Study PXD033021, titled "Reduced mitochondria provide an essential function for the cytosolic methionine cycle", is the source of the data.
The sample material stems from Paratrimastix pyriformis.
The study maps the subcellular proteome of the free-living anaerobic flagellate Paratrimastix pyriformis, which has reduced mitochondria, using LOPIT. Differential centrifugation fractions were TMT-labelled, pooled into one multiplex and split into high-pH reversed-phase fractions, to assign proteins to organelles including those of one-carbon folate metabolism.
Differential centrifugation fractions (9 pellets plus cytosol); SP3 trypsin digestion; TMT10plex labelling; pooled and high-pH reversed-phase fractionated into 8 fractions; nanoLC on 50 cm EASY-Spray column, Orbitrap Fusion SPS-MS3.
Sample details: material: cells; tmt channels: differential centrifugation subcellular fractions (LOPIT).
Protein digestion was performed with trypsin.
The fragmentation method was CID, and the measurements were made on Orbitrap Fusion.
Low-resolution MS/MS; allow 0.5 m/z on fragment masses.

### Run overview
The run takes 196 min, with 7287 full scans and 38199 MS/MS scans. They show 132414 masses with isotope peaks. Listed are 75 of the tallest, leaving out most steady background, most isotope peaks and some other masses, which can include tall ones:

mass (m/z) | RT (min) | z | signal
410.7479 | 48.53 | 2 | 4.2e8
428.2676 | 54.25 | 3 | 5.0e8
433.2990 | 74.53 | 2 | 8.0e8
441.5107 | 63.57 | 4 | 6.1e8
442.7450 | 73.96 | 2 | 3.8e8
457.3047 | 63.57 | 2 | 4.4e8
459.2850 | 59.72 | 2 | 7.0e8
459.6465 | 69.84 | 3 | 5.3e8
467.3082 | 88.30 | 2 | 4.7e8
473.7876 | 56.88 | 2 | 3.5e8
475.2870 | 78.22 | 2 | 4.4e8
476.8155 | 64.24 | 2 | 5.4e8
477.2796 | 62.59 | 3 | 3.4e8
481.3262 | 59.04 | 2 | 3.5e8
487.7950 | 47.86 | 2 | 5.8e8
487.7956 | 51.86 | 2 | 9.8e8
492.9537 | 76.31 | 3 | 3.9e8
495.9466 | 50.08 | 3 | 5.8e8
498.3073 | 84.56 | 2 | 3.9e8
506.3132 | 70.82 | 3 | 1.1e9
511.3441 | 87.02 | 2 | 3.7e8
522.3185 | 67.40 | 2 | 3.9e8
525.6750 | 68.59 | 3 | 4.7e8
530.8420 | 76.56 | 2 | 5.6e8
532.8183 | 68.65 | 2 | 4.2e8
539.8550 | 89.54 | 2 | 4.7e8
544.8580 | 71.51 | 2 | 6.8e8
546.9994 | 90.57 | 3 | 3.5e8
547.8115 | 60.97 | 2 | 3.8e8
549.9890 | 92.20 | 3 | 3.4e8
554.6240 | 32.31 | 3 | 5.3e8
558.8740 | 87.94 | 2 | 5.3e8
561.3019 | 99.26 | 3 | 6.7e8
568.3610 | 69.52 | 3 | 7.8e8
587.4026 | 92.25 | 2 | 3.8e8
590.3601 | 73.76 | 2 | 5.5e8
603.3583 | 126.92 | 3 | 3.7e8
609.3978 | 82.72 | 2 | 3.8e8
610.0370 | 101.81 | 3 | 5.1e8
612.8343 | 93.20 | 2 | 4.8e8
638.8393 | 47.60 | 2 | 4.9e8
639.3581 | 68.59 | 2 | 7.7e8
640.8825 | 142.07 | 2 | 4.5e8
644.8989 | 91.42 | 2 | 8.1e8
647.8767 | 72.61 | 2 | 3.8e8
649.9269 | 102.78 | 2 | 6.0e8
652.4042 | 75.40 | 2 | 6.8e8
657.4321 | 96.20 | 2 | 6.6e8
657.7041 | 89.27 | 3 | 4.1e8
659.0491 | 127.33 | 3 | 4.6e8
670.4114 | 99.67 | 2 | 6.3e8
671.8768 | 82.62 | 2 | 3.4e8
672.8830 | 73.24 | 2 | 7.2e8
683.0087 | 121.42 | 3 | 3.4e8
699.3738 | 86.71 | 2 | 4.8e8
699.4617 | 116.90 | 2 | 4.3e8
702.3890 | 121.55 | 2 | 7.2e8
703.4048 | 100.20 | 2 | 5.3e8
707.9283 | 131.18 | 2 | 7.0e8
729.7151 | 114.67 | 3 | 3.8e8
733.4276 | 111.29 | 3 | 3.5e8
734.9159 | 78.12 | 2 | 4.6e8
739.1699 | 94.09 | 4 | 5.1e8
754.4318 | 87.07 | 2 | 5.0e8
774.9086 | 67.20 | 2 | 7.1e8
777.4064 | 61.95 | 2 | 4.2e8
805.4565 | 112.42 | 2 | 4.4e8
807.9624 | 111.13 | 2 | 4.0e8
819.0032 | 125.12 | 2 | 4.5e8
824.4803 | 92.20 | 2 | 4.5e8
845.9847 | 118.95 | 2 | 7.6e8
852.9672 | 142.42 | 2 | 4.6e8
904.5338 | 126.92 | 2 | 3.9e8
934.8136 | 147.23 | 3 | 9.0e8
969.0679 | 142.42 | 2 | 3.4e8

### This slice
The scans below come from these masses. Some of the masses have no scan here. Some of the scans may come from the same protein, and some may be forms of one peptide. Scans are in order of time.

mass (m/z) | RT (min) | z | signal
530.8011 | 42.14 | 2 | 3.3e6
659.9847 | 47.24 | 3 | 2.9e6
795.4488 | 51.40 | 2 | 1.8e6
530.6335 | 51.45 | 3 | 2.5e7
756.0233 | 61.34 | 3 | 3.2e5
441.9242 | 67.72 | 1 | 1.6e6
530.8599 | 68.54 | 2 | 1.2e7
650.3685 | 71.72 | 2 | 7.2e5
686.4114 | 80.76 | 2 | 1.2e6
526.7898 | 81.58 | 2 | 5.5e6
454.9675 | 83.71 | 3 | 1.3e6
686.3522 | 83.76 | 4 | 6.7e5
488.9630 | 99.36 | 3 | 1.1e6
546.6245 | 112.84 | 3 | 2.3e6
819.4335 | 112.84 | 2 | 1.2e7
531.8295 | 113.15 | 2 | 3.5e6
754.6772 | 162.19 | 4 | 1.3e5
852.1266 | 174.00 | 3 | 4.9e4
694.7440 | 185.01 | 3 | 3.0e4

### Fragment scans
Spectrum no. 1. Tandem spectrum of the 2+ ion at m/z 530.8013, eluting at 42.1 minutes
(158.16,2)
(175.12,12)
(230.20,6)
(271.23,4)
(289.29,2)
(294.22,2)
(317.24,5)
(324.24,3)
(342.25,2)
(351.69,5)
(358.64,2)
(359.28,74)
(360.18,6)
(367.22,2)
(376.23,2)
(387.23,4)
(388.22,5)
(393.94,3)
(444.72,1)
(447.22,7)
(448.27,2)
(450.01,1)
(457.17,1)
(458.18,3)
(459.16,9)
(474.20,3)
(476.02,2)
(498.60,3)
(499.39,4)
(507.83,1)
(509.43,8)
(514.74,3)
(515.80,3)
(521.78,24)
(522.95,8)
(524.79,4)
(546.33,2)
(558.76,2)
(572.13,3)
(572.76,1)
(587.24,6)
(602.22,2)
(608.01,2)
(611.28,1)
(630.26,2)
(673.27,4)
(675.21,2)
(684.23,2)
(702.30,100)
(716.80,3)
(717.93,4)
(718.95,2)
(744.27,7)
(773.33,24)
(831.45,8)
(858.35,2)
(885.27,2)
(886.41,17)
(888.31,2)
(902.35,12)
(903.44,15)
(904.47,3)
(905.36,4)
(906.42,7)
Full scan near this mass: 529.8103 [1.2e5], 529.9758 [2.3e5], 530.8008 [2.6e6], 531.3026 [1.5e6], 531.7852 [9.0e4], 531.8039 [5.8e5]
Best hit: [TMT6plex]-SAAQDALR
Posterior probability: 0.99
Not ruled out: none found
Matched peaks:
(158.16,2) [?]
(175.12,12) [y1]
(230.20,6) [?]
(271.23,4) [?]
(289.29,2) [?]
(294.22,2) [?]
(317.24,5) [b1]
(324.24,3) [?]
(342.25,2) [?]
(351.69,5) [?]
(358.64,2) [?]
(359.28,74) [y3]
(360.18,6) [?]
(367.22,2) [?]
(376.23,2) [?]
(387.23,4) [?]
(388.22,5) [b2]
(393.94,3) [?]
(444.72,1) [?]
(447.22,7) [?]
(448.27,2) [?]
(450.01,1) [?]
(457.17,1) [?]
(458.18,3) [?]
(459.16,9) [b3]
(474.20,3) [y4]
(476.02,2) [?]
(498.60,3) [?]
(499.39,4) [?]
(507.83,1) [?]
(509.43,8) [?]
(514.74,3) [?]
(515.80,3) [?]
(521.78,24) [p-H2O++]
(522.95,8) [?]
(524.79,4) [?]
(546.33,2) [?]
(558.76,2) [?]
(572.13,3) [?]
(572.76,1) [?]
(587.24,6) [b4]
(602.22,2) [?]
(608.01,2) [?]
(611.28,1) [?]
(630.26,2) [?]
(673.27,4) [y6]
(675.21,2) [?]
(684.23,2) [?]
(702.30,100) [b5]
(716.80,3) [?]
(717.93,4) [?]
(718.95,2) [?]
(744.27,7) [y7]
(773.33,24) [b6]
(831.45,8) [?]
(858.35,2) [?]
(885.27,2) [?]
(886.41,17) [b7]
(888.31,2) [?]
(902.35,12) [?]
(903.44,15) [?]
(904.47,3) [?]
(905.36,4) [?]
(906.42,7) [?]

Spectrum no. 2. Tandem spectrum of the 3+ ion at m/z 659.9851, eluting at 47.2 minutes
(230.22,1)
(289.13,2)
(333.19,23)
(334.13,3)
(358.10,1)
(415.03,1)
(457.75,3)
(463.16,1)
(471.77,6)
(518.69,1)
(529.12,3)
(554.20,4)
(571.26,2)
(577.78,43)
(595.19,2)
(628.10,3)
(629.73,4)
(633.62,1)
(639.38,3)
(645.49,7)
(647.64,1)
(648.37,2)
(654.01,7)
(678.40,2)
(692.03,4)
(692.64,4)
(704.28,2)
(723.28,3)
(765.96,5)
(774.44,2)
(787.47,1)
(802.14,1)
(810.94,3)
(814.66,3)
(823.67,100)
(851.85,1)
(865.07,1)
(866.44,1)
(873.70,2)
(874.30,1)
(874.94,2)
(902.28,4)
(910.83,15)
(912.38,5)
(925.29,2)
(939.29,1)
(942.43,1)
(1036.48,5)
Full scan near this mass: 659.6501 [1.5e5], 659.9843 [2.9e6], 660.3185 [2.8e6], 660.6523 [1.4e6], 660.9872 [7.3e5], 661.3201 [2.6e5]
Best hit: [TMT6plex]-QGRPC[Carbamidomethyl]NPDTGAFDTGR
Posterior probability: 0.99
Not ruled out: none found
Matched peaks:
(230.22,1) [?]
(289.13,2) [?]
(333.19,23) [y3]
(334.13,3) [?]
(358.10,1) [?]
(415.03,1) [?]
(457.75,3) [?]
(463.16,1) [?]
(471.77,6) [b6++]
(518.69,1) [?]
(529.12,3) [?]
(554.20,4) [?]
(571.26,2) [?]
(577.78,43) [b8++]
(595.19,2) [?]
(628.10,3) [?]
(629.73,4) [?]
(633.62,1) [?]
(639.38,3) [?]
(645.49,7) [?]
(647.64,1) [?]
(648.37,2) [?]
(654.01,7) [p-H2O+++]
(678.40,2) [?]
(692.03,4) [?]
(692.64,4) [b11++]
(704.28,2) [?]
(723.28,3) [y7]
(765.96,5) [b12++]
(774.44,2) [?]
(787.47,1) [?]
(802.14,1) [?]
(810.94,3) [y15++]
(814.66,3) [?]
(823.67,100) [b13++]
(851.85,1) [?]
(865.07,1) [?]
(866.44,1) [?]
(873.70,2) [?]
(874.30,1) [?]
(874.94,2) [?]
(902.28,4) [b15++]
(910.83,15) [?]
(912.38,5) [?]
(925.29,2) [?]
(939.29,1) [?]
(942.43,1) [?]
(1036.48,5) [y10]

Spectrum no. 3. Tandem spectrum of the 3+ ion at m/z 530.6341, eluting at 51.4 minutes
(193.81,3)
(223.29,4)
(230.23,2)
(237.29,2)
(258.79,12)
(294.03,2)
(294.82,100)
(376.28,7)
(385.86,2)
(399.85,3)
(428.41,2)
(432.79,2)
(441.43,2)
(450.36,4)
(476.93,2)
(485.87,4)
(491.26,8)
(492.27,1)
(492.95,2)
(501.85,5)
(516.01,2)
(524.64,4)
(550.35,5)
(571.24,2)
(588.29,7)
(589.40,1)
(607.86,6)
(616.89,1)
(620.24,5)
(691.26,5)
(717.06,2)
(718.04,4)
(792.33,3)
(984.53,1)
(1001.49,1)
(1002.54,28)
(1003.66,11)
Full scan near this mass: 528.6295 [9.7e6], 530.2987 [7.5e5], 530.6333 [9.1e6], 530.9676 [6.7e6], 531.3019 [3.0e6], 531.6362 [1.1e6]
Best hit: [TMT6plex]-RSDPLTAEDK[TMT6plex]
Posterior probability: 0.99
Not ruled out: none found
Matched peaks:
(193.81,3) [b1++]
(223.29,4) [?]
(230.23,2) [?]
(237.29,2) [?]
(258.79,12) [?]
(294.03,2) [?]
(294.82,100) [b3++]
(376.28,7) [y1]
(385.86,2) [?]
(399.85,3) [b5++]
(428.41,2) [?]
(432.79,2) [?]
(441.43,2) [?]
(450.36,4) [b6++]
(476.93,2) [?]
(485.87,4) [b7++]
(491.26,8) [y2]
(492.27,1) [y2 13C]
(492.95,2) [?]
(501.85,5) [y7++]
(516.01,2) [?]
(524.64,4) [p-H2O+++]
(550.35,5) [?]
(571.24,2) [?]
(588.29,7) [b3]
(589.40,1) [b3 13C]
(607.86,6) [b9++]
(616.89,1) [?]
(620.24,5) [y3]
(691.26,5) [y4]
(717.06,2) [?]
(718.04,4) [?]
(792.33,3) [y5]
(984.53,1) [?]
(1001.49,1) [?]
(1002.54,28) [y7]
(1003.66,11) [y7 13C]

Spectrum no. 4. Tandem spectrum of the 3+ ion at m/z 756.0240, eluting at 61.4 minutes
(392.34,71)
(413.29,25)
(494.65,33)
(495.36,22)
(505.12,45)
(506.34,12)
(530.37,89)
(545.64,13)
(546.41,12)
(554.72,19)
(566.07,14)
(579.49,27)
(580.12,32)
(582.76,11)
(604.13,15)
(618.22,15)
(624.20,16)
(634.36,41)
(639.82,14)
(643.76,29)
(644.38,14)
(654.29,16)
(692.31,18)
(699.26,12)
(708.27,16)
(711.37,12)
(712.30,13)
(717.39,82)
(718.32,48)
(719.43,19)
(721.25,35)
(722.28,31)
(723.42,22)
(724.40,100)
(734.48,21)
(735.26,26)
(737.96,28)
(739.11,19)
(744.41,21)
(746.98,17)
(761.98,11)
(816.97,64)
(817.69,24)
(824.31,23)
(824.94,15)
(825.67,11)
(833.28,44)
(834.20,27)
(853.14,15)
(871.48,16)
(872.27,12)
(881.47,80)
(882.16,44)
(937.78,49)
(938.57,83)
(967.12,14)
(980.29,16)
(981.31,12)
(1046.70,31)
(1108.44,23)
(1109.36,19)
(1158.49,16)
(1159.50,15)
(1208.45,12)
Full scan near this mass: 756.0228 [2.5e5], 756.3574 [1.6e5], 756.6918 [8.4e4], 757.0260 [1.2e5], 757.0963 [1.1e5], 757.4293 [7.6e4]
Best hit: [TMT6plex]-HENTNYAVQM[Oxidation]AQELGC[Carbamidomethyl]R
Posterior probability: 0.99
Not ruled out: none found
Matched peaks:
(392.34,71) [y3]
(413.29,25) [b5++]
(494.65,33) [b6++]
(495.36,22) [?]
(505.12,45) [y4]
(506.34,12) [?]
(530.37,89) [b7++]
(545.64,13) [?]
(546.41,12) [?]
(554.72,19) [y9++]
(566.07,14) [?]
(579.49,27) [?]
(580.12,32) [b8++]
(582.76,11) [?]
(604.13,15) [y10++]
(618.22,15) [?]
(624.20,16) [?]
(634.36,41) [y5]
(639.82,14) [y11++]
(643.76,29) [b9++]
(644.38,14) [?]
(654.29,16) [?]
(692.31,18) [?]
(699.26,12) [?]
(708.27,16) [?]
(711.37,12) [b4]
(712.30,13) [?]
(717.39,82) [b10++]
(718.32,48) [?]
(719.43,19) [?]
(721.25,35) [y12++]
(722.28,31) [?]
(723.42,22) [?]
(724.40,100) [?]
(734.48,21) [?]
(735.26,26) [?]
(737.96,28) [?]
(739.11,19) [?]
(744.41,21) [?]
(746.98,17) [?]
(761.98,11) [?]
(816.97,64) [b12++]
(817.69,24) [?]
(824.31,23) [?]
(824.94,15) [?]
(825.67,11) [?]
(833.28,44) [y7]
(834.20,27) [y7 13C]
(853.14,15) [?]
(871.48,16) [?]
(872.27,12) [?]
(881.47,80) [b13++]
(882.16,44) [?]
(937.78,49) [b14++]
(938.57,83) [?]
(967.12,14) [?]
(980.29,16) [y8]
(981.31,12) [y8 13C]
(1046.70,31) [b16++]
(1108.44,23) [y9]
(1109.36,19) [y9 13C]
(1158.49,16) [b8]
(1159.50,15) [?]
(1208.45,12) [?]

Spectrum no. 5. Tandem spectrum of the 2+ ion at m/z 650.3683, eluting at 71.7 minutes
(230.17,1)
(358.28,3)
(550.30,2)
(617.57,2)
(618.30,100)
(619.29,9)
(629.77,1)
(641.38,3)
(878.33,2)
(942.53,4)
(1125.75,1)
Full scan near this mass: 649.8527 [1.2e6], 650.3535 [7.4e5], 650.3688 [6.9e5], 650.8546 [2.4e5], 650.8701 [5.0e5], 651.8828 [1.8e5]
Best hit: [TMT6plex]-QPPEAILM[Oxidation]R
Posterior probability: 0.90
Not ruled out: none found
Matched peaks:
(230.17,1) [?]
(358.28,3) [b1]
(550.30,2) [?]
(617.57,2) [?]
(618.30,100) [?]
(619.29,9) [?]
(629.77,1) [?]
(641.38,3) [p-H2O++]
(878.33,2) [?]
(942.53,4) [y8]
(1125.75,1) [b8]

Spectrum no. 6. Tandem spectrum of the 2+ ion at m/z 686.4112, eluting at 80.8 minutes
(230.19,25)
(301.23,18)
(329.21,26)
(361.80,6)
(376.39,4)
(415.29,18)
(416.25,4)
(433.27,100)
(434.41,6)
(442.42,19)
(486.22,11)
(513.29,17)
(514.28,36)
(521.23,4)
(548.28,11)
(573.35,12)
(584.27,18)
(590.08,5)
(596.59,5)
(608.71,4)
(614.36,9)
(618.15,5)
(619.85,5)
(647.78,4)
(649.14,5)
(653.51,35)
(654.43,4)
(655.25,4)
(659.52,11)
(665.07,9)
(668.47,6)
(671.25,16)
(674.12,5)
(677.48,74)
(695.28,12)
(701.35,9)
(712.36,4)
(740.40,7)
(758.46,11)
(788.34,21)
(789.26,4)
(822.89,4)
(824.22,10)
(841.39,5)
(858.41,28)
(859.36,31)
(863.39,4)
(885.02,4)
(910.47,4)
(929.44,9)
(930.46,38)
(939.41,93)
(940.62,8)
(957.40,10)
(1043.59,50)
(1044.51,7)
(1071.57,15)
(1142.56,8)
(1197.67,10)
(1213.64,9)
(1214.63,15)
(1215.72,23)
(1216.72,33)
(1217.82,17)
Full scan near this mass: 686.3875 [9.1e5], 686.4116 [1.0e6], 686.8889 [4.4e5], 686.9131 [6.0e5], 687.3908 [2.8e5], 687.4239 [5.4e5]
Best hit: [TMT6plex]-VLAASSPISAAR
Posterior probability: 0.99
Not ruled out: none found
Matched peaks:
(230.19,25) [?]
(301.23,18) [a1]
(329.21,26) [b1]
(361.80,6) [?]
(376.39,4) [?]
(415.29,18) [?]
(416.25,4) [?]
(433.27,100) [?]
(434.41,6) [?]
(442.42,19) [b2]
(486.22,11) [?]
(513.29,17) [b3]
(514.28,36) [?]
(521.23,4) [?]
(548.28,11) [?]
(573.35,12) [?]
(584.27,18) [b4]
(590.08,5) [?]
(596.59,5) [?]
(608.71,4) [?]
(614.36,9) [y6]
(618.15,5) [?]
(619.85,5) [?]
(647.78,4) [?]
(649.14,5) [?]
(653.51,35) [?]
(654.43,4) [?]
(655.25,4) [?]
(659.52,11) [?]
(665.07,9) [?]
(668.47,6) [?]
(671.25,16) [b5]
(674.12,5) [?]
(677.48,74) [p-H2O++]
(695.28,12) [?]
(701.35,9) [y7]
(712.36,4) [?]
(740.40,7) [b6-H2O]
(758.46,11) [b6]
(788.34,21) [y8]
(789.26,4) [y8 13C]
(822.89,4) [?]
(824.22,10) [?]
(841.39,5) [y9-H2O]
(858.41,28) [?]
(859.36,31) [y9]
(863.39,4) [?]
(885.02,4) [?]
(910.47,4) [?]
(929.44,9) [?]
(930.46,38) [y10]
(939.41,93) [?]
(940.62,8) [?]
(957.40,10) [?]
(1043.59,50) [y11]
(1044.51,7) [y11 13C]
(1071.57,15) [?]
(1142.56,8) [?]
(1197.67,10) [b11]
(1213.64,9) [?]
(1214.63,15) [?]
(1215.72,23) [?]
(1216.72,33) [?]
(1217.82,17) [?]

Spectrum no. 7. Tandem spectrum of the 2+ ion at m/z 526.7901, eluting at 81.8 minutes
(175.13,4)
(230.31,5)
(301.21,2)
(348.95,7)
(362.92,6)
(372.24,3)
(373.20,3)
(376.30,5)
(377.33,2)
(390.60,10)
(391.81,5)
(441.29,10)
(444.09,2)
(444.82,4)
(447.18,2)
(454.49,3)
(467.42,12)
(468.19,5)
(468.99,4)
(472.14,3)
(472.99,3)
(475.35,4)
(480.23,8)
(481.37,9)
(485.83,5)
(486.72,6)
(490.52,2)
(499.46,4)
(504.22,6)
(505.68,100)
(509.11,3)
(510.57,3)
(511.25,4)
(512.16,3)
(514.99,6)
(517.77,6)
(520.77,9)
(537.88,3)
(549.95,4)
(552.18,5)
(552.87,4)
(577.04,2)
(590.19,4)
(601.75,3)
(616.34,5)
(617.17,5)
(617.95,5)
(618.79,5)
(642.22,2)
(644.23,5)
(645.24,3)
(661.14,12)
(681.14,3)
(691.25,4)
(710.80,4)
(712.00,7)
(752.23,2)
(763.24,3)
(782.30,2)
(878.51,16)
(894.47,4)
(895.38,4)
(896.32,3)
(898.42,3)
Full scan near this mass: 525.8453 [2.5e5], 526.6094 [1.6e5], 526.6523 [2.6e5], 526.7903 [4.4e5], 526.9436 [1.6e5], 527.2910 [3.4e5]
Best hit: [TMT6plex]-AAPFFDR
Posterior probability: 0.70
Not ruled out: none found
Matched peaks:
(175.13,4) [y1]
(230.31,5) [?]
(301.21,2) [b1]
(348.95,7) [?]
(362.92,6) [?]
(372.24,3) [b2]
(373.20,3) [?]
(376.30,5) [?]
(377.33,2) [?]
(390.60,10) [?]
(391.81,5) [?]
(441.29,10) [a3]
(444.09,2) [?]
(444.82,4) [?]
(447.18,2) [?]
(454.49,3) [?]
(467.42,12) [?]
(468.19,5) [?]
(468.99,4) [?]
(472.14,3) [?]
(472.99,3) [?]
(475.35,4) [?]
(480.23,8) [?]
(481.37,9) [?]
(485.83,5) [?]
(486.72,6) [?]
(490.52,2) [?]
(499.46,4) [?]
(504.22,6) [?]
(505.68,100) [?]
(509.11,3) [?]
(510.57,3) [?]
(511.25,4) [?]
(512.16,3) [?]
(514.99,6) [?]
(517.77,6) [?]
(520.77,9) [?]
(537.88,3) [?]
(549.95,4) [?]
(552.18,5) [?]
(552.87,4) [?]
(577.04,2) [?]
(590.19,4) [?]
(601.75,3) [?]
(616.34,5) [b4]
(617.17,5) [?]
(617.95,5) [?]
(618.79,5) [?]
(642.22,2) [?]
(644.23,5) [?]
(645.24,3) [?]
(661.14,12) [?]
(681.14,3) [?]
(691.25,4) [?]
(710.80,4) [?]
(712.00,7) [?]
(752.23,2) [?]
(763.24,3) [?]
(782.30,2) [?]
(878.51,16) [b6]
(894.47,4) [?]
(895.38,4) [?]
(896.32,3) [?]
(898.42,3) [?]

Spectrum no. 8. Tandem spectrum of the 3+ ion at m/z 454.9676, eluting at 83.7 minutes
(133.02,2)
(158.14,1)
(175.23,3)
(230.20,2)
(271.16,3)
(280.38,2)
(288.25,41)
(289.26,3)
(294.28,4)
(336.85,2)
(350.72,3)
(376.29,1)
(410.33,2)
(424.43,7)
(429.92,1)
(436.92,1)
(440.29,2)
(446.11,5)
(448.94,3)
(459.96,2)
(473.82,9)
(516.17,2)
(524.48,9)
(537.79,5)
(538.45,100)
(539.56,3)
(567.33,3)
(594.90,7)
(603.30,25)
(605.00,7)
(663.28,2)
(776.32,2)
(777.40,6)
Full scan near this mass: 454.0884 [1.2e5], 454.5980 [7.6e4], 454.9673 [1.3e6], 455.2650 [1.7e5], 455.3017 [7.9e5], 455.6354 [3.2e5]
Best hit: [TMT6plex]-K[TMT6plex]IFVELR
Posterior probability: 0.99
Not ruled out: none found
Matched peaks:
(133.02,2) [?]
(158.14,1) [?]
(175.23,3) [y1]
(230.20,2) [?]
(271.16,3) [y2-NH3]
(280.38,2) [?]
(288.25,41) [y2]
(289.26,3) [?]
(294.28,4) [b1++]
(336.85,2) [?]
(350.72,3) [b2++]
(376.29,1) [?]
(410.33,2) [?]
(424.43,7) [b3++]
(429.92,1) [?]
(436.92,1) [?]
(440.29,2) [?]
(446.11,5) [?]
(448.94,3) [?]
(459.96,2) [?]
(473.82,9) [b4++]
(516.17,2) [?]
(524.48,9) [?]
(537.79,5) [?]
(538.45,100) [b5++]
(539.56,3) [?]
(567.33,3) [?]
(594.90,7) [b6++]
(603.30,25) [?]
(605.00,7) [?]
(663.28,2) [?]
(776.32,2) [?]
(777.40,6) [?]

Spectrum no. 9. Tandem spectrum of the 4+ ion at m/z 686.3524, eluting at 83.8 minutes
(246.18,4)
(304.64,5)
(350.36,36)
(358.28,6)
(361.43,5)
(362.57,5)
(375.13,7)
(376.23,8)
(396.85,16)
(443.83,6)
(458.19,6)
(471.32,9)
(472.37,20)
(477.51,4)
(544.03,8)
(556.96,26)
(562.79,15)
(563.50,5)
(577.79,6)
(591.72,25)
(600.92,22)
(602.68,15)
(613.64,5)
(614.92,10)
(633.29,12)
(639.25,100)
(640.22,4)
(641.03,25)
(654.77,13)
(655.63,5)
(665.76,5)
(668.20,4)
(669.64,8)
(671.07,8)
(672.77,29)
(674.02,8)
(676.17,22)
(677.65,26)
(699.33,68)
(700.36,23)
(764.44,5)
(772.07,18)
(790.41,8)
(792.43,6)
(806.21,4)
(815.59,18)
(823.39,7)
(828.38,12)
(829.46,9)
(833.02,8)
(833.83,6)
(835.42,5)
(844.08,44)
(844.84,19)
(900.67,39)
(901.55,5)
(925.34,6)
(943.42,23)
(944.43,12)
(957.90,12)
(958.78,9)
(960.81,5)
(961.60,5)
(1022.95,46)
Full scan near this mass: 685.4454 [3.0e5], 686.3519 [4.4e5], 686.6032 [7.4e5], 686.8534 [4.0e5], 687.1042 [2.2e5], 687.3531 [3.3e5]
Best hit: [TMT6plex]-LHQIAPQHC[Carbamidomethyl]DLSGLDEPNLEAR
Posterior probability: 0.99
Not ruled out: none found
Matched peaks:
(246.18,4) [y2]
(304.64,5) [b3++]
(350.36,36) [y6++]
(358.28,6) [?]
(361.43,5) [b4++]
(362.57,5) [?]
(375.13,7) [y3]
(376.23,8) [?]
(396.85,16) [b5++]
(443.83,6) [?]
(458.19,6) [?]
(471.32,9) [y4-NH3]
(472.37,20) [y8++]
(477.51,4) [?]
(544.03,8) [?]
(556.96,26) [?]
(562.79,15) [?]
(563.50,5) [?]
(577.79,6) [b8++]
(591.72,25) [?]
(600.92,22) [y11++ or b14+++]
(602.68,15) [?]
(613.64,5) [?]
(614.92,10) [?]
(633.29,12) [?]
(639.25,100) [b15+++]
(640.22,4) [?]
(641.03,25) [?]
(654.77,13) [?]
(655.63,5) [?]
(665.76,5) [?]
(668.20,4) [?]
(669.64,8) [?]
(671.07,8) [?]
(672.77,29) [?]
(674.02,8) [?]
(676.17,22) [?]
(677.65,26) [?]
(699.33,68) [y6]
(700.36,23) [y6 13C]
(764.44,5) [?]
(772.07,18) [b11++]
(790.41,8) [?]
(792.43,6) [b5]
(806.21,4) [?]
(815.59,18) [b12++]
(823.39,7) [?]
(828.38,12) [y7]
(829.46,9) [?]
(833.02,8) [?]
(833.83,6) [?]
(835.42,5) [?]
(844.08,44) [b13++]
(844.84,19) [?]
(900.67,39) [b14++]
(901.55,5) [?]
(925.34,6) [y8-H2O]
(943.42,23) [y8]
(944.43,12) [y8 13C]
(957.90,12) [b15++]
(958.78,9) [?]
(960.81,5) [?]
(961.60,5) [?]
(1022.95,46) [b16++]

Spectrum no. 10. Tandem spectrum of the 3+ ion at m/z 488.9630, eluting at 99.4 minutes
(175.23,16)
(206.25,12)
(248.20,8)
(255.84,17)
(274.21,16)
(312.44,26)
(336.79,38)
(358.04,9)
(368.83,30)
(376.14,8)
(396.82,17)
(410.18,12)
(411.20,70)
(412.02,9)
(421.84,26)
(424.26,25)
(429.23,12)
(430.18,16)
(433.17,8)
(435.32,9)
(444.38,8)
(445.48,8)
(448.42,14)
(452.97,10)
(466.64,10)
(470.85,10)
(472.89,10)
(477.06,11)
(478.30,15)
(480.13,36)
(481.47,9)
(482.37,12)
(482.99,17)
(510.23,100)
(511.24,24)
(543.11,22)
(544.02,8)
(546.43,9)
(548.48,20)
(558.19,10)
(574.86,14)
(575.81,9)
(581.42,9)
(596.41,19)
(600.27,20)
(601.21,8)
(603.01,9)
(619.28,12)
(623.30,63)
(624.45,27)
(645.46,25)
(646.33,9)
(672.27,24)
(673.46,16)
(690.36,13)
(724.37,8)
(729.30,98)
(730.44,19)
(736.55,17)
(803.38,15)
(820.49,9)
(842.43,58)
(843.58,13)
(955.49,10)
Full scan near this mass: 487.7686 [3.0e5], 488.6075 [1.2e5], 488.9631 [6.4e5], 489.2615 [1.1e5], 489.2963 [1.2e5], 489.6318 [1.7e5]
Best hit: [TMT6plex]-AEIGELLVHVR
Posterior probability: 0.99
Not ruled out: none found
Matched peaks:
(175.23,16) [?]
(206.25,12) [?]
(248.20,8) [?]
(255.84,17) [?]
(274.21,16) [y2]
(312.44,26) [y5++]
(336.79,38) [?]
(358.04,9) [?]
(368.83,30) [y6++]
(376.14,8) [?]
(396.82,17) [?]
(410.18,12) [?]
(411.20,70) [y3]
(412.02,9) [y3 13C]
(421.84,26) [b6++]
(424.26,25) [?]
(429.23,12) [?]
(430.18,16) [b2]
(433.17,8) [y7++]
(435.32,9) [?]
(444.38,8) [?]
(445.48,8) [?]
(448.42,14) [?]
(452.97,10) [?]
(466.64,10) [?]
(470.85,10) [?]
(472.89,10) [?]
(477.06,11) [?]
(478.30,15) [b7++]
(480.13,36) [?]
(481.47,9) [?]
(482.37,12) [?]
(482.99,17) [p-H2O+++]
(510.23,100) [y4]
(511.24,24) [y4 13C]
(543.11,22) [?]
(544.02,8) [?]
(546.43,9) [?]
(548.48,20) [?]
(558.19,10) [?]
(574.86,14) [?]
(575.81,9) [?]
(581.42,9) [?]
(596.41,19) [b9++]
(600.27,20) [b4]
(601.21,8) [b4 13C]
(603.01,9) [?]
(619.28,12) [?]
(623.30,63) [y5]
(624.45,27) [y5 13C]
(645.46,25) [?]
(646.33,9) [?]
(672.27,24) [?]
(673.46,16) [?]
(690.36,13) [?]
(724.37,8) [?]
(729.30,98) [b5]
(730.44,19) [b5 13C]
(736.55,17) [y6]
(803.38,15) [?]
(820.49,9) [?]
(842.43,58) [b6]
(843.58,13) [b6 13C]
(955.49,10) [b7]

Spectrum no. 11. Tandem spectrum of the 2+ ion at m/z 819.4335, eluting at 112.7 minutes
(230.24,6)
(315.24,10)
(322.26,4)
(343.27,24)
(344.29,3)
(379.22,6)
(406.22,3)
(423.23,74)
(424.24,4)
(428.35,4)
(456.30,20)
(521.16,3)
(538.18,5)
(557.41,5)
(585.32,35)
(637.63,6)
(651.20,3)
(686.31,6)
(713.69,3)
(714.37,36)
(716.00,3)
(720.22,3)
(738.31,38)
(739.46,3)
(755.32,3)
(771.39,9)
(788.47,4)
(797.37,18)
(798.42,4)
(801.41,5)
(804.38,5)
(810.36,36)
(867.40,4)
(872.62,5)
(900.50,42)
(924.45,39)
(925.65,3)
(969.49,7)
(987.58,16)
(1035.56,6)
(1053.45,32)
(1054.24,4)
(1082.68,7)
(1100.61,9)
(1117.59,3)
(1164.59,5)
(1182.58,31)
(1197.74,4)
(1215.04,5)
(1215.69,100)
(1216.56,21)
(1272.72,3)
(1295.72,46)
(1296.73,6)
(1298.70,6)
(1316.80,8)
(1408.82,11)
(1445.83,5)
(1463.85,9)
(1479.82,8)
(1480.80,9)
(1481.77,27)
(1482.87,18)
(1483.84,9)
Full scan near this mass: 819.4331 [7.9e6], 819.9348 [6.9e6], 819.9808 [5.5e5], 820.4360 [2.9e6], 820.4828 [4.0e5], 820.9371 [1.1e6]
Best hit: [TMT6plex]-LLEEGESLDTFR
Posterior probability: 0.99
Not ruled out: none found
Matched peaks:
(230.24,6) [?]
(315.24,10) [a1]
(322.26,4) [y2]
(343.27,24) [b1]
(344.29,3) [?]
(379.22,6) [?]
(406.22,3) [y3-NH3]
(423.23,74) [y3]
(424.24,4) [y3 13C]
(428.35,4) [a2]
(456.30,20) [b2]
(521.16,3) [y4-NH3]
(538.18,5) [y4]
(557.41,5) [a3]
(585.32,35) [b3]
(637.63,6) [?]
(651.20,3) [y5]
(686.31,6) [?]
(713.69,3) [?]
(714.37,36) [b4]
(716.00,3) [?]
(720.22,3) [?]
(738.31,38) [y6]
(739.46,3) [y6 13C]
(755.32,3) [?]
(771.39,9) [b5]
(788.47,4) [?]
(797.37,18) [?]
(798.42,4) [?]
(801.41,5) [?]
(804.38,5) [?]
(810.36,36) [p-H2O++]
(867.40,4) [y7]
(872.62,5) [?]
(900.50,42) [b6]
(924.45,39) [y8]
(925.65,3) [y8 13C]
(969.49,7) [b7-H2O]
(987.58,16) [b7]
(1035.56,6) [y9-H2O]
(1053.45,32) [y9]
(1054.24,4) [?]
(1082.68,7) [b8-H2O]
(1100.61,9) [b8]
(1117.59,3) [?]
(1164.59,5) [y10-H2O]
(1182.58,31) [y10]
(1197.74,4) [b9-H2O]
(1215.04,5) [?]
(1215.69,100) [b9]
(1216.56,21) [b9 13C]
(1272.72,3) [?]
(1295.72,46) [y11]
(1296.73,6) [y11 13C]
(1298.70,6) [b10-H2O]
(1316.80,8) [b10]
(1408.82,11) [?]
(1445.83,5) [b11-H2O]
(1463.85,9) [b11]
(1479.82,8) [?]
(1480.80,9) [?]
(1481.77,27) [?]
(1482.87,18) [?]
(1483.84,9) [?]

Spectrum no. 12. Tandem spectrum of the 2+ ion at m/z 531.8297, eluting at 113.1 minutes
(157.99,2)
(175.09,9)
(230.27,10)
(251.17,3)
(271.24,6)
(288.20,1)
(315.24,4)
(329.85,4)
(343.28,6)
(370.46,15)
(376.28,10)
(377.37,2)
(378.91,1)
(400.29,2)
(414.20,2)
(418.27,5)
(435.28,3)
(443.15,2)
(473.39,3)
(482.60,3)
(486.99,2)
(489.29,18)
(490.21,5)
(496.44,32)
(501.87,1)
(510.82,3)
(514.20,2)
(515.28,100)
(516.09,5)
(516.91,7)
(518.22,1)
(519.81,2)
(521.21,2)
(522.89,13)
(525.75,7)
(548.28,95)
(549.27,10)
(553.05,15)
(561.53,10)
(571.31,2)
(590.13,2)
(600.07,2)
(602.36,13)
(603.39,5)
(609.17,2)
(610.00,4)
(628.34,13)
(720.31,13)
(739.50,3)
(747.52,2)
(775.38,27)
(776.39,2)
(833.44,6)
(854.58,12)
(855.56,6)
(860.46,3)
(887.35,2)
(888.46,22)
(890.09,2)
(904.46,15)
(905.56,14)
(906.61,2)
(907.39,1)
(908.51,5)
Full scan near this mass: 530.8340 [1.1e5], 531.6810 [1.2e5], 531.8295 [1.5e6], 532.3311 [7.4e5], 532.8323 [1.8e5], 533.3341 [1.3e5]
Best hit: [TMT6plex]-IGDIFLR
Posterior probability: 0.99
Not ruled out: none found
Matched peaks:
(157.99,2) [?]
(175.09,9) [y1]
(230.27,10) [?]
(251.17,3) [?]
(271.24,6) [?]
(288.20,1) [?]
(315.24,4) [a1]
(329.85,4) [?]
(343.28,6) [b1]
(370.46,15) [?]
(376.28,10) [?]
(377.37,2) [?]
(378.91,1) [?]
(400.29,2) [?]
(414.20,2) [?]
(418.27,5) [y3-NH3]
(435.28,3) [y3]
(443.15,2) [?]
(473.39,3) [?]
(482.60,3) [?]
(486.99,2) [?]
(489.29,18) [?]
(490.21,5) [?]
(496.44,32) [?]
(501.87,1) [?]
(510.82,3) [?]
(514.20,2) [?]
(515.28,100) [b3]
(516.09,5) [b3 13C]
(516.91,7) [?]
(518.22,1) [?]
(519.81,2) [?]
(521.21,2) [?]
(522.89,13) [p-H2O++]
(525.75,7) [?]
(548.28,95) [y4]
(549.27,10) [y4 13C]
(553.05,15) [?]
(561.53,10) [?]
(571.31,2) [?]
(590.13,2) [?]
(600.07,2) [?]
(602.36,13) [?]
(603.39,5) [?]
(609.17,2) [?]
(610.00,4) [?]
(628.34,13) [b4]
(720.31,13) [y6]
(739.50,3) [?]
(747.52,2) [?]
(775.38,27) [b5]
(776.39,2) [b5 13C]
(833.44,6) [?]
(854.58,12) [?]
(855.56,6) [?]
(860.46,3) [a6]
(887.35,2) [?]
(888.46,22) [b6]
(890.09,2) [?]
(904.46,15) [?]
(905.56,14) [?]
(906.61,2) [?]
(907.39,1) [?]
(908.51,5) [?]

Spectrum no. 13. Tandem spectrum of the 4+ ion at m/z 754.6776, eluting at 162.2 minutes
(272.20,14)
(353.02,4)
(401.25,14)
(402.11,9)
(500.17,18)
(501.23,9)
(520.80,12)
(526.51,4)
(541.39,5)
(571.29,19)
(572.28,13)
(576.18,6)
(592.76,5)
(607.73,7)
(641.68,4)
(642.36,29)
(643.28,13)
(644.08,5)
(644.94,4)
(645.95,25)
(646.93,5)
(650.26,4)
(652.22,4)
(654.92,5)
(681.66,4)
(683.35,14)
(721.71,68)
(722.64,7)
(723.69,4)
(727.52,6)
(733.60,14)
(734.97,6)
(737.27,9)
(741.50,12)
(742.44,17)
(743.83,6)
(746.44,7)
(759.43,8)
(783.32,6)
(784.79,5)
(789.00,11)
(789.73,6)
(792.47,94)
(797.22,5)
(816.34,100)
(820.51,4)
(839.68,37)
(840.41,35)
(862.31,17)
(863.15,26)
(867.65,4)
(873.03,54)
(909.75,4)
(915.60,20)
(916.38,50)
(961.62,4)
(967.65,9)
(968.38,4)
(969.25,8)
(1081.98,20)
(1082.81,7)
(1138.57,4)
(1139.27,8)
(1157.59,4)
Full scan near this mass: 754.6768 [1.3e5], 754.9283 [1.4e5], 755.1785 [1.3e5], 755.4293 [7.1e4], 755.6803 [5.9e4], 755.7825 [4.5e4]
Best hit: [TMT6plex]-IRDLHDPSLQTAFPLLDLVAAVEPR
Posterior probability: 0.95
Not ruled out: none found
Matched peaks:
(272.20,14) [y2]
(353.02,4) [?]
(401.25,14) [y3]
(402.11,9) [?]
(500.17,18) [y4]
(501.23,9) [?]
(520.80,12) [?]
(526.51,4) [?]
(541.39,5) [?]
(571.29,19) [y5]
(572.28,13) [?]
(576.18,6) [?]
(592.76,5) [?]
(607.73,7) [?]
(641.68,4) [?]
(642.36,29) [y6]
(643.28,13) [y6 13C]
(644.08,5) [?]
(644.94,4) [?]
(645.95,25) [?]
(646.93,5) [?]
(650.26,4) [?]
(652.22,4) [?]
(654.92,5) [?]
(681.66,4) [?]
(683.35,14) [b16+++]
(721.71,68) [b17+++]
(722.64,7) [?]
(723.69,4) [?]
(727.52,6) [b4]
(733.60,14) [?]
(734.97,6) [?]
(737.27,9) [?]
(741.50,12) [y7]
(742.44,17) [?]
(743.83,6) [?]
(746.44,7) [?]
(759.43,8) [b18+++]
(783.32,6) [?]
(784.79,5) [?]
(789.00,11) [b12++]
(789.73,6) [?]
(792.47,94) [b19+++]
(797.22,5) [?]
(816.34,100) [?]
(820.51,4) [?]
(839.68,37) [b21+++]
(840.41,35) [?]
(862.31,17) [b13++ or y16-NH3++]
(863.15,26) [?]
(867.65,4) [?]
(873.03,54) [?]
(909.75,4) [?]
(915.60,20) [b23+++]
(916.38,50) [?]
(961.62,4) [?]
(967.65,9) [b15++]
(968.38,4) [?]
(969.25,8) [?]
(1081.98,20) [b17++]
(1082.81,7) [?]
(1138.57,4) [?]
(1139.27,8) [?]
(1157.59,4) [?]

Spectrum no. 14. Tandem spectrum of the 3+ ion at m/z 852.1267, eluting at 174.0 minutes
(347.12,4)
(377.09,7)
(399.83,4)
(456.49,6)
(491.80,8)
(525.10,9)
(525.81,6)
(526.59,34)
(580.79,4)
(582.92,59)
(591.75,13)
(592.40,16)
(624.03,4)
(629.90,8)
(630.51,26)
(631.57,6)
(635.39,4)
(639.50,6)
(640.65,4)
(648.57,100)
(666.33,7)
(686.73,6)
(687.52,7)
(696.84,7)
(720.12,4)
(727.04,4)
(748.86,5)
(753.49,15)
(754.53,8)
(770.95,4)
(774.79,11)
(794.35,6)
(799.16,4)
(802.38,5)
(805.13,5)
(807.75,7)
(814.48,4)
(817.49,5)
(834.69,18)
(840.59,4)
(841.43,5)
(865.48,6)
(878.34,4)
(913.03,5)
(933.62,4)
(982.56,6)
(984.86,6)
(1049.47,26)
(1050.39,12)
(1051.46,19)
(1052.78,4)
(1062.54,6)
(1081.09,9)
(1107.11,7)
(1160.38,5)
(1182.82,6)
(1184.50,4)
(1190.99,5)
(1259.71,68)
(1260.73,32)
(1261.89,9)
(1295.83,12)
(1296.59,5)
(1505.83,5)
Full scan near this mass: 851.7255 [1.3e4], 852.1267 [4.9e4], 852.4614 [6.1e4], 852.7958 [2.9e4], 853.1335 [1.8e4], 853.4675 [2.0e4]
Best hit: [TMT6plex]-LAGDPDLASLLPIPSDGEELFR
Posterior probability: 0.90
Not ruled out: none found
Matched peaks:
(347.12,4) [?]
(377.09,7) [?]
(399.83,4) [?]
(456.49,6) [?]
(491.80,8) [?]
(525.10,9) [?]
(525.81,6) [?]
(526.59,34) [?]
(580.79,4) [?]
(582.92,59) [?]
(591.75,13) [b10++]
(592.40,16) [?]
(624.03,4) [?]
(629.90,8) [?]
(630.51,26) [y11++]
(631.57,6) [?]
(635.39,4) [?]
(639.50,6) [?]
(640.65,4) [?]
(648.57,100) [b11++]
(666.33,7) [?]
(686.73,6) [?]
(687.52,7) [?]
(696.84,7) [?]
(720.12,4) [?]
(727.04,4) [?]
(748.86,5) [?]
(753.49,15) [b13++]
(754.53,8) [?]
(770.95,4) [?]
(774.79,11) [?]
(794.35,6) [?]
(799.16,4) [?]
(802.38,5) [?]
(805.13,5) [?]
(807.75,7) [?]
(814.48,4) [?]
(817.49,5) [?]
(834.69,18) [?]
(840.59,4) [?]
(841.43,5) [?]
(865.48,6) [y7]
(878.34,4) [?]
(913.03,5) [?]
(933.62,4) [?]
(982.56,6) [b8]
(984.86,6) [?]
(1049.47,26) [y9]
(1050.39,12) [y9 13C]
(1051.46,19) [b19-H2O++ or b9-H2O]
(1052.78,4) [?]
(1062.54,6) [?]
(1081.09,9) [?]
(1107.11,7) [?]
(1160.38,5) [?]
(1182.82,6) [b10]
(1184.50,4) [?]
(1190.99,5) [?]
(1259.71,68) [y11]
(1260.73,32) [y11 13C]
(1261.89,9) [?]
(1295.83,12) [b11]
(1296.59,5) [?]
(1505.83,5) [b13]

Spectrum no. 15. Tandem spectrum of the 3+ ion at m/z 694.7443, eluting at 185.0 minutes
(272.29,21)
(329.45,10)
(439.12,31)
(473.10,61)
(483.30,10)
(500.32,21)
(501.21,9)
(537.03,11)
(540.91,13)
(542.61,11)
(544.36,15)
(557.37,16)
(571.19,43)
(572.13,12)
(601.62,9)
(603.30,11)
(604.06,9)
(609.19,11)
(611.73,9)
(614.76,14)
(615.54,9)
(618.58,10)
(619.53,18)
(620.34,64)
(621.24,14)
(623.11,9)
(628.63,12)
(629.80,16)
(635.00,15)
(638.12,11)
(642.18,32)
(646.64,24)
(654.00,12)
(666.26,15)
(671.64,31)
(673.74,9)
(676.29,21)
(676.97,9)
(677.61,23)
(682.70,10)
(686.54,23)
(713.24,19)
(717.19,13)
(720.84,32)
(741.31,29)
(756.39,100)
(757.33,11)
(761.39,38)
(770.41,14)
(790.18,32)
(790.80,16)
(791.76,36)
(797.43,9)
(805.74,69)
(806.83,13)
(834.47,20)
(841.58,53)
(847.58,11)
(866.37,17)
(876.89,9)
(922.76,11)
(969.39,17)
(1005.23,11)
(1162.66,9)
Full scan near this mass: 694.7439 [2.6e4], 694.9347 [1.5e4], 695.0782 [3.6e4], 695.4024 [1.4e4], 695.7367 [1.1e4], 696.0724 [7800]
Against scan 13, the neutral mass is about 933.47 Da lighter. The peaks in common include scan 13's y4, y5, y6 and y7. Shifted by that mass, divided by the ion's charge: that scan's b17++ to 614.76 (b9++ here).
Best hit: [TMT6plex]-LQTAFPLLDLVAAVEPR
Posterior probability: 0.99
Not ruled out: none found
Matched peaks:
(272.29,21) [?]
(329.45,10) [?]
(439.12,31) [?]
(473.10,61) [?]
(483.30,10) [?]
(500.32,21) [y4]
(501.21,9) [y4 13C]
(537.03,11) [?]
(540.91,13) [?]
(542.61,11) [?]
(544.36,15) [?]
(557.37,16) [b8++]
(571.19,43) [y5]
(572.13,12) [?]
(601.62,9) [?]
(603.30,11) [?]
(604.06,9) [?]
(609.19,11) [?]
(611.73,9) [?]
(614.76,14) [b9++]
(615.54,9) [?]
(618.58,10) [?]
(619.53,18) [?]
(620.34,64) [?]
(621.24,14) [?]
(623.11,9) [?]
(628.63,12) [?]
(629.80,16) [?]
(635.00,15) [?]
(638.12,11) [?]
(642.18,32) [y6]
(646.64,24) [y12++]
(654.00,12) [?]
(666.26,15) [?]
(671.64,31) [b10++]
(673.74,9) [?]
(676.29,21) [?]
(676.97,9) [?]
(677.61,23) [?]
(682.70,10) [?]
(686.54,23) [?]
(713.24,19) [?]
(717.19,13) [?]
(720.84,32) [b11++ or y13++]
(741.31,29) [y7]
(756.39,100) [b12++ or y14++]
(757.33,11) [?]
(761.39,38) [?]
(770.41,14) [?]
(790.18,32) [b5]
(790.80,16) [?]
(791.76,36) [b13++]
(797.43,9) [?]
(805.74,69) [?]
(806.83,13) [?]
(834.47,20) [?]
(841.58,53) [b14++]
(847.58,11) [?]
(866.37,17) [?]
(876.89,9) [?]
(922.76,11) [?]
(969.39,17) [y9]
(1005.23,11) [?]
(1162.66,9) [?]

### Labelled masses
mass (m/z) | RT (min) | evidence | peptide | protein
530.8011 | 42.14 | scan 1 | [TMT6plex]-SAAQDALR | Uncharacterized protein (A0ABQ8UV54)
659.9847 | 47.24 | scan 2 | [TMT6plex]-QGRPC[Carbamidomethyl]NPDTGAFDTGR | Maltase 1 (A0ABQ8UY51)
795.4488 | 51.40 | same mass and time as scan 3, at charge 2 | [TMT6plex]-RSDPLTAEDK[TMT6plex] | Actin binding protein (A0ABQ8UHQ0)
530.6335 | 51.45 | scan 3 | [TMT6plex]-RSDPLTAEDK[TMT6plex] | Actin binding protein (A0ABQ8UHQ0)
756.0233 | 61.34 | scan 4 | [TMT6plex]-HENTNYAVQM[Oxidation]AQELGC[Carbamidomethyl]R | Actin binding protein (A0ABQ8UHQ0)
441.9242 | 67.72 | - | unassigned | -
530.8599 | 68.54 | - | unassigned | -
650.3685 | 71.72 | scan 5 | [TMT6plex]-QPPEAILM[Oxidation]R | Actin binding protein (A0ABQ8UHQ0)
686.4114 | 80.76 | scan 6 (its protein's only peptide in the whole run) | [TMT6plex]-VLAASSPISAAR | Pre-mRNA-processing factor 39 (A0ABQ8UTA6) (rests on one peptide)
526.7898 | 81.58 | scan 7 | [TMT6plex]-AAPFFDR (uncertain) | Maltase 1 (A0ABQ8UY51), if the peptide is right
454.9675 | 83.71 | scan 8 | [TMT6plex]-K[TMT6plex]IFVELR | Uncharacterized protein (A0ABQ8UV54)
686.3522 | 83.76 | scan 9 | [TMT6plex]-LHQIAPQHC[Carbamidomethyl]DLSGLDEPNLEAR | Actin binding protein (A0ABQ8UHQ0)
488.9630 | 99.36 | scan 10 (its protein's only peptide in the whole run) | [TMT6plex]-AEIGELLVHVR | PPM-type phosphatase domain-containing protein (A0ABQ8UP15) (rests on one peptide)
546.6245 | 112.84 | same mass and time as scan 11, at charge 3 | [TMT6plex]-LLEEGESLDTFR | Actin binding protein (A0ABQ8UHQ0)
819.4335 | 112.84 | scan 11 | [TMT6plex]-LLEEGESLDTFR | Actin binding protein (A0ABQ8UHQ0)
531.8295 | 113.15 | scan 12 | [TMT6plex]-IGDIFLR | Maltase 1 (A0ABQ8UY51)
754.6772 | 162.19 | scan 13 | [TMT6plex]-IRDLHDPSLQTAFPLLDLVAAVEPR | Actin binding protein (A0ABQ8UHQ0)
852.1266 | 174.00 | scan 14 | [TMT6plex]-LAGDPDLASLLPIPSDGEELFR | Actin binding protein (A0ABQ8UHQ0)
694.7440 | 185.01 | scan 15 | [TMT6plex]-LQTAFPLLDLVAAVEPR | Actin binding protein (A0ABQ8UHQ0)

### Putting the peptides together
- Scans 1 and 8: 2 peptides of Uncharacterized protein (PAPYR_2286, A0ABQ8UV54). These scans cover residues 50-57 and 98-104 of its 382 residues.
- Scans 2 and 12: 2 peptides of Maltase 1 (PAPYR_929, A0ABQ8UY51). These scans cover residues 128-134 and 705-720 of its 1672 residues. Scan 7 may belong here too.
- Scans 3, 4, 5, 9, 11, 13, 14 and 15: 8 peptides of Actin binding protein (PAPYR_5280, A0ABQ8UHQ0). These scans cover residues 40-61, 158-169, 171-179, 213-234, 359-375, 443-467 and 476-485 of its 532 residues.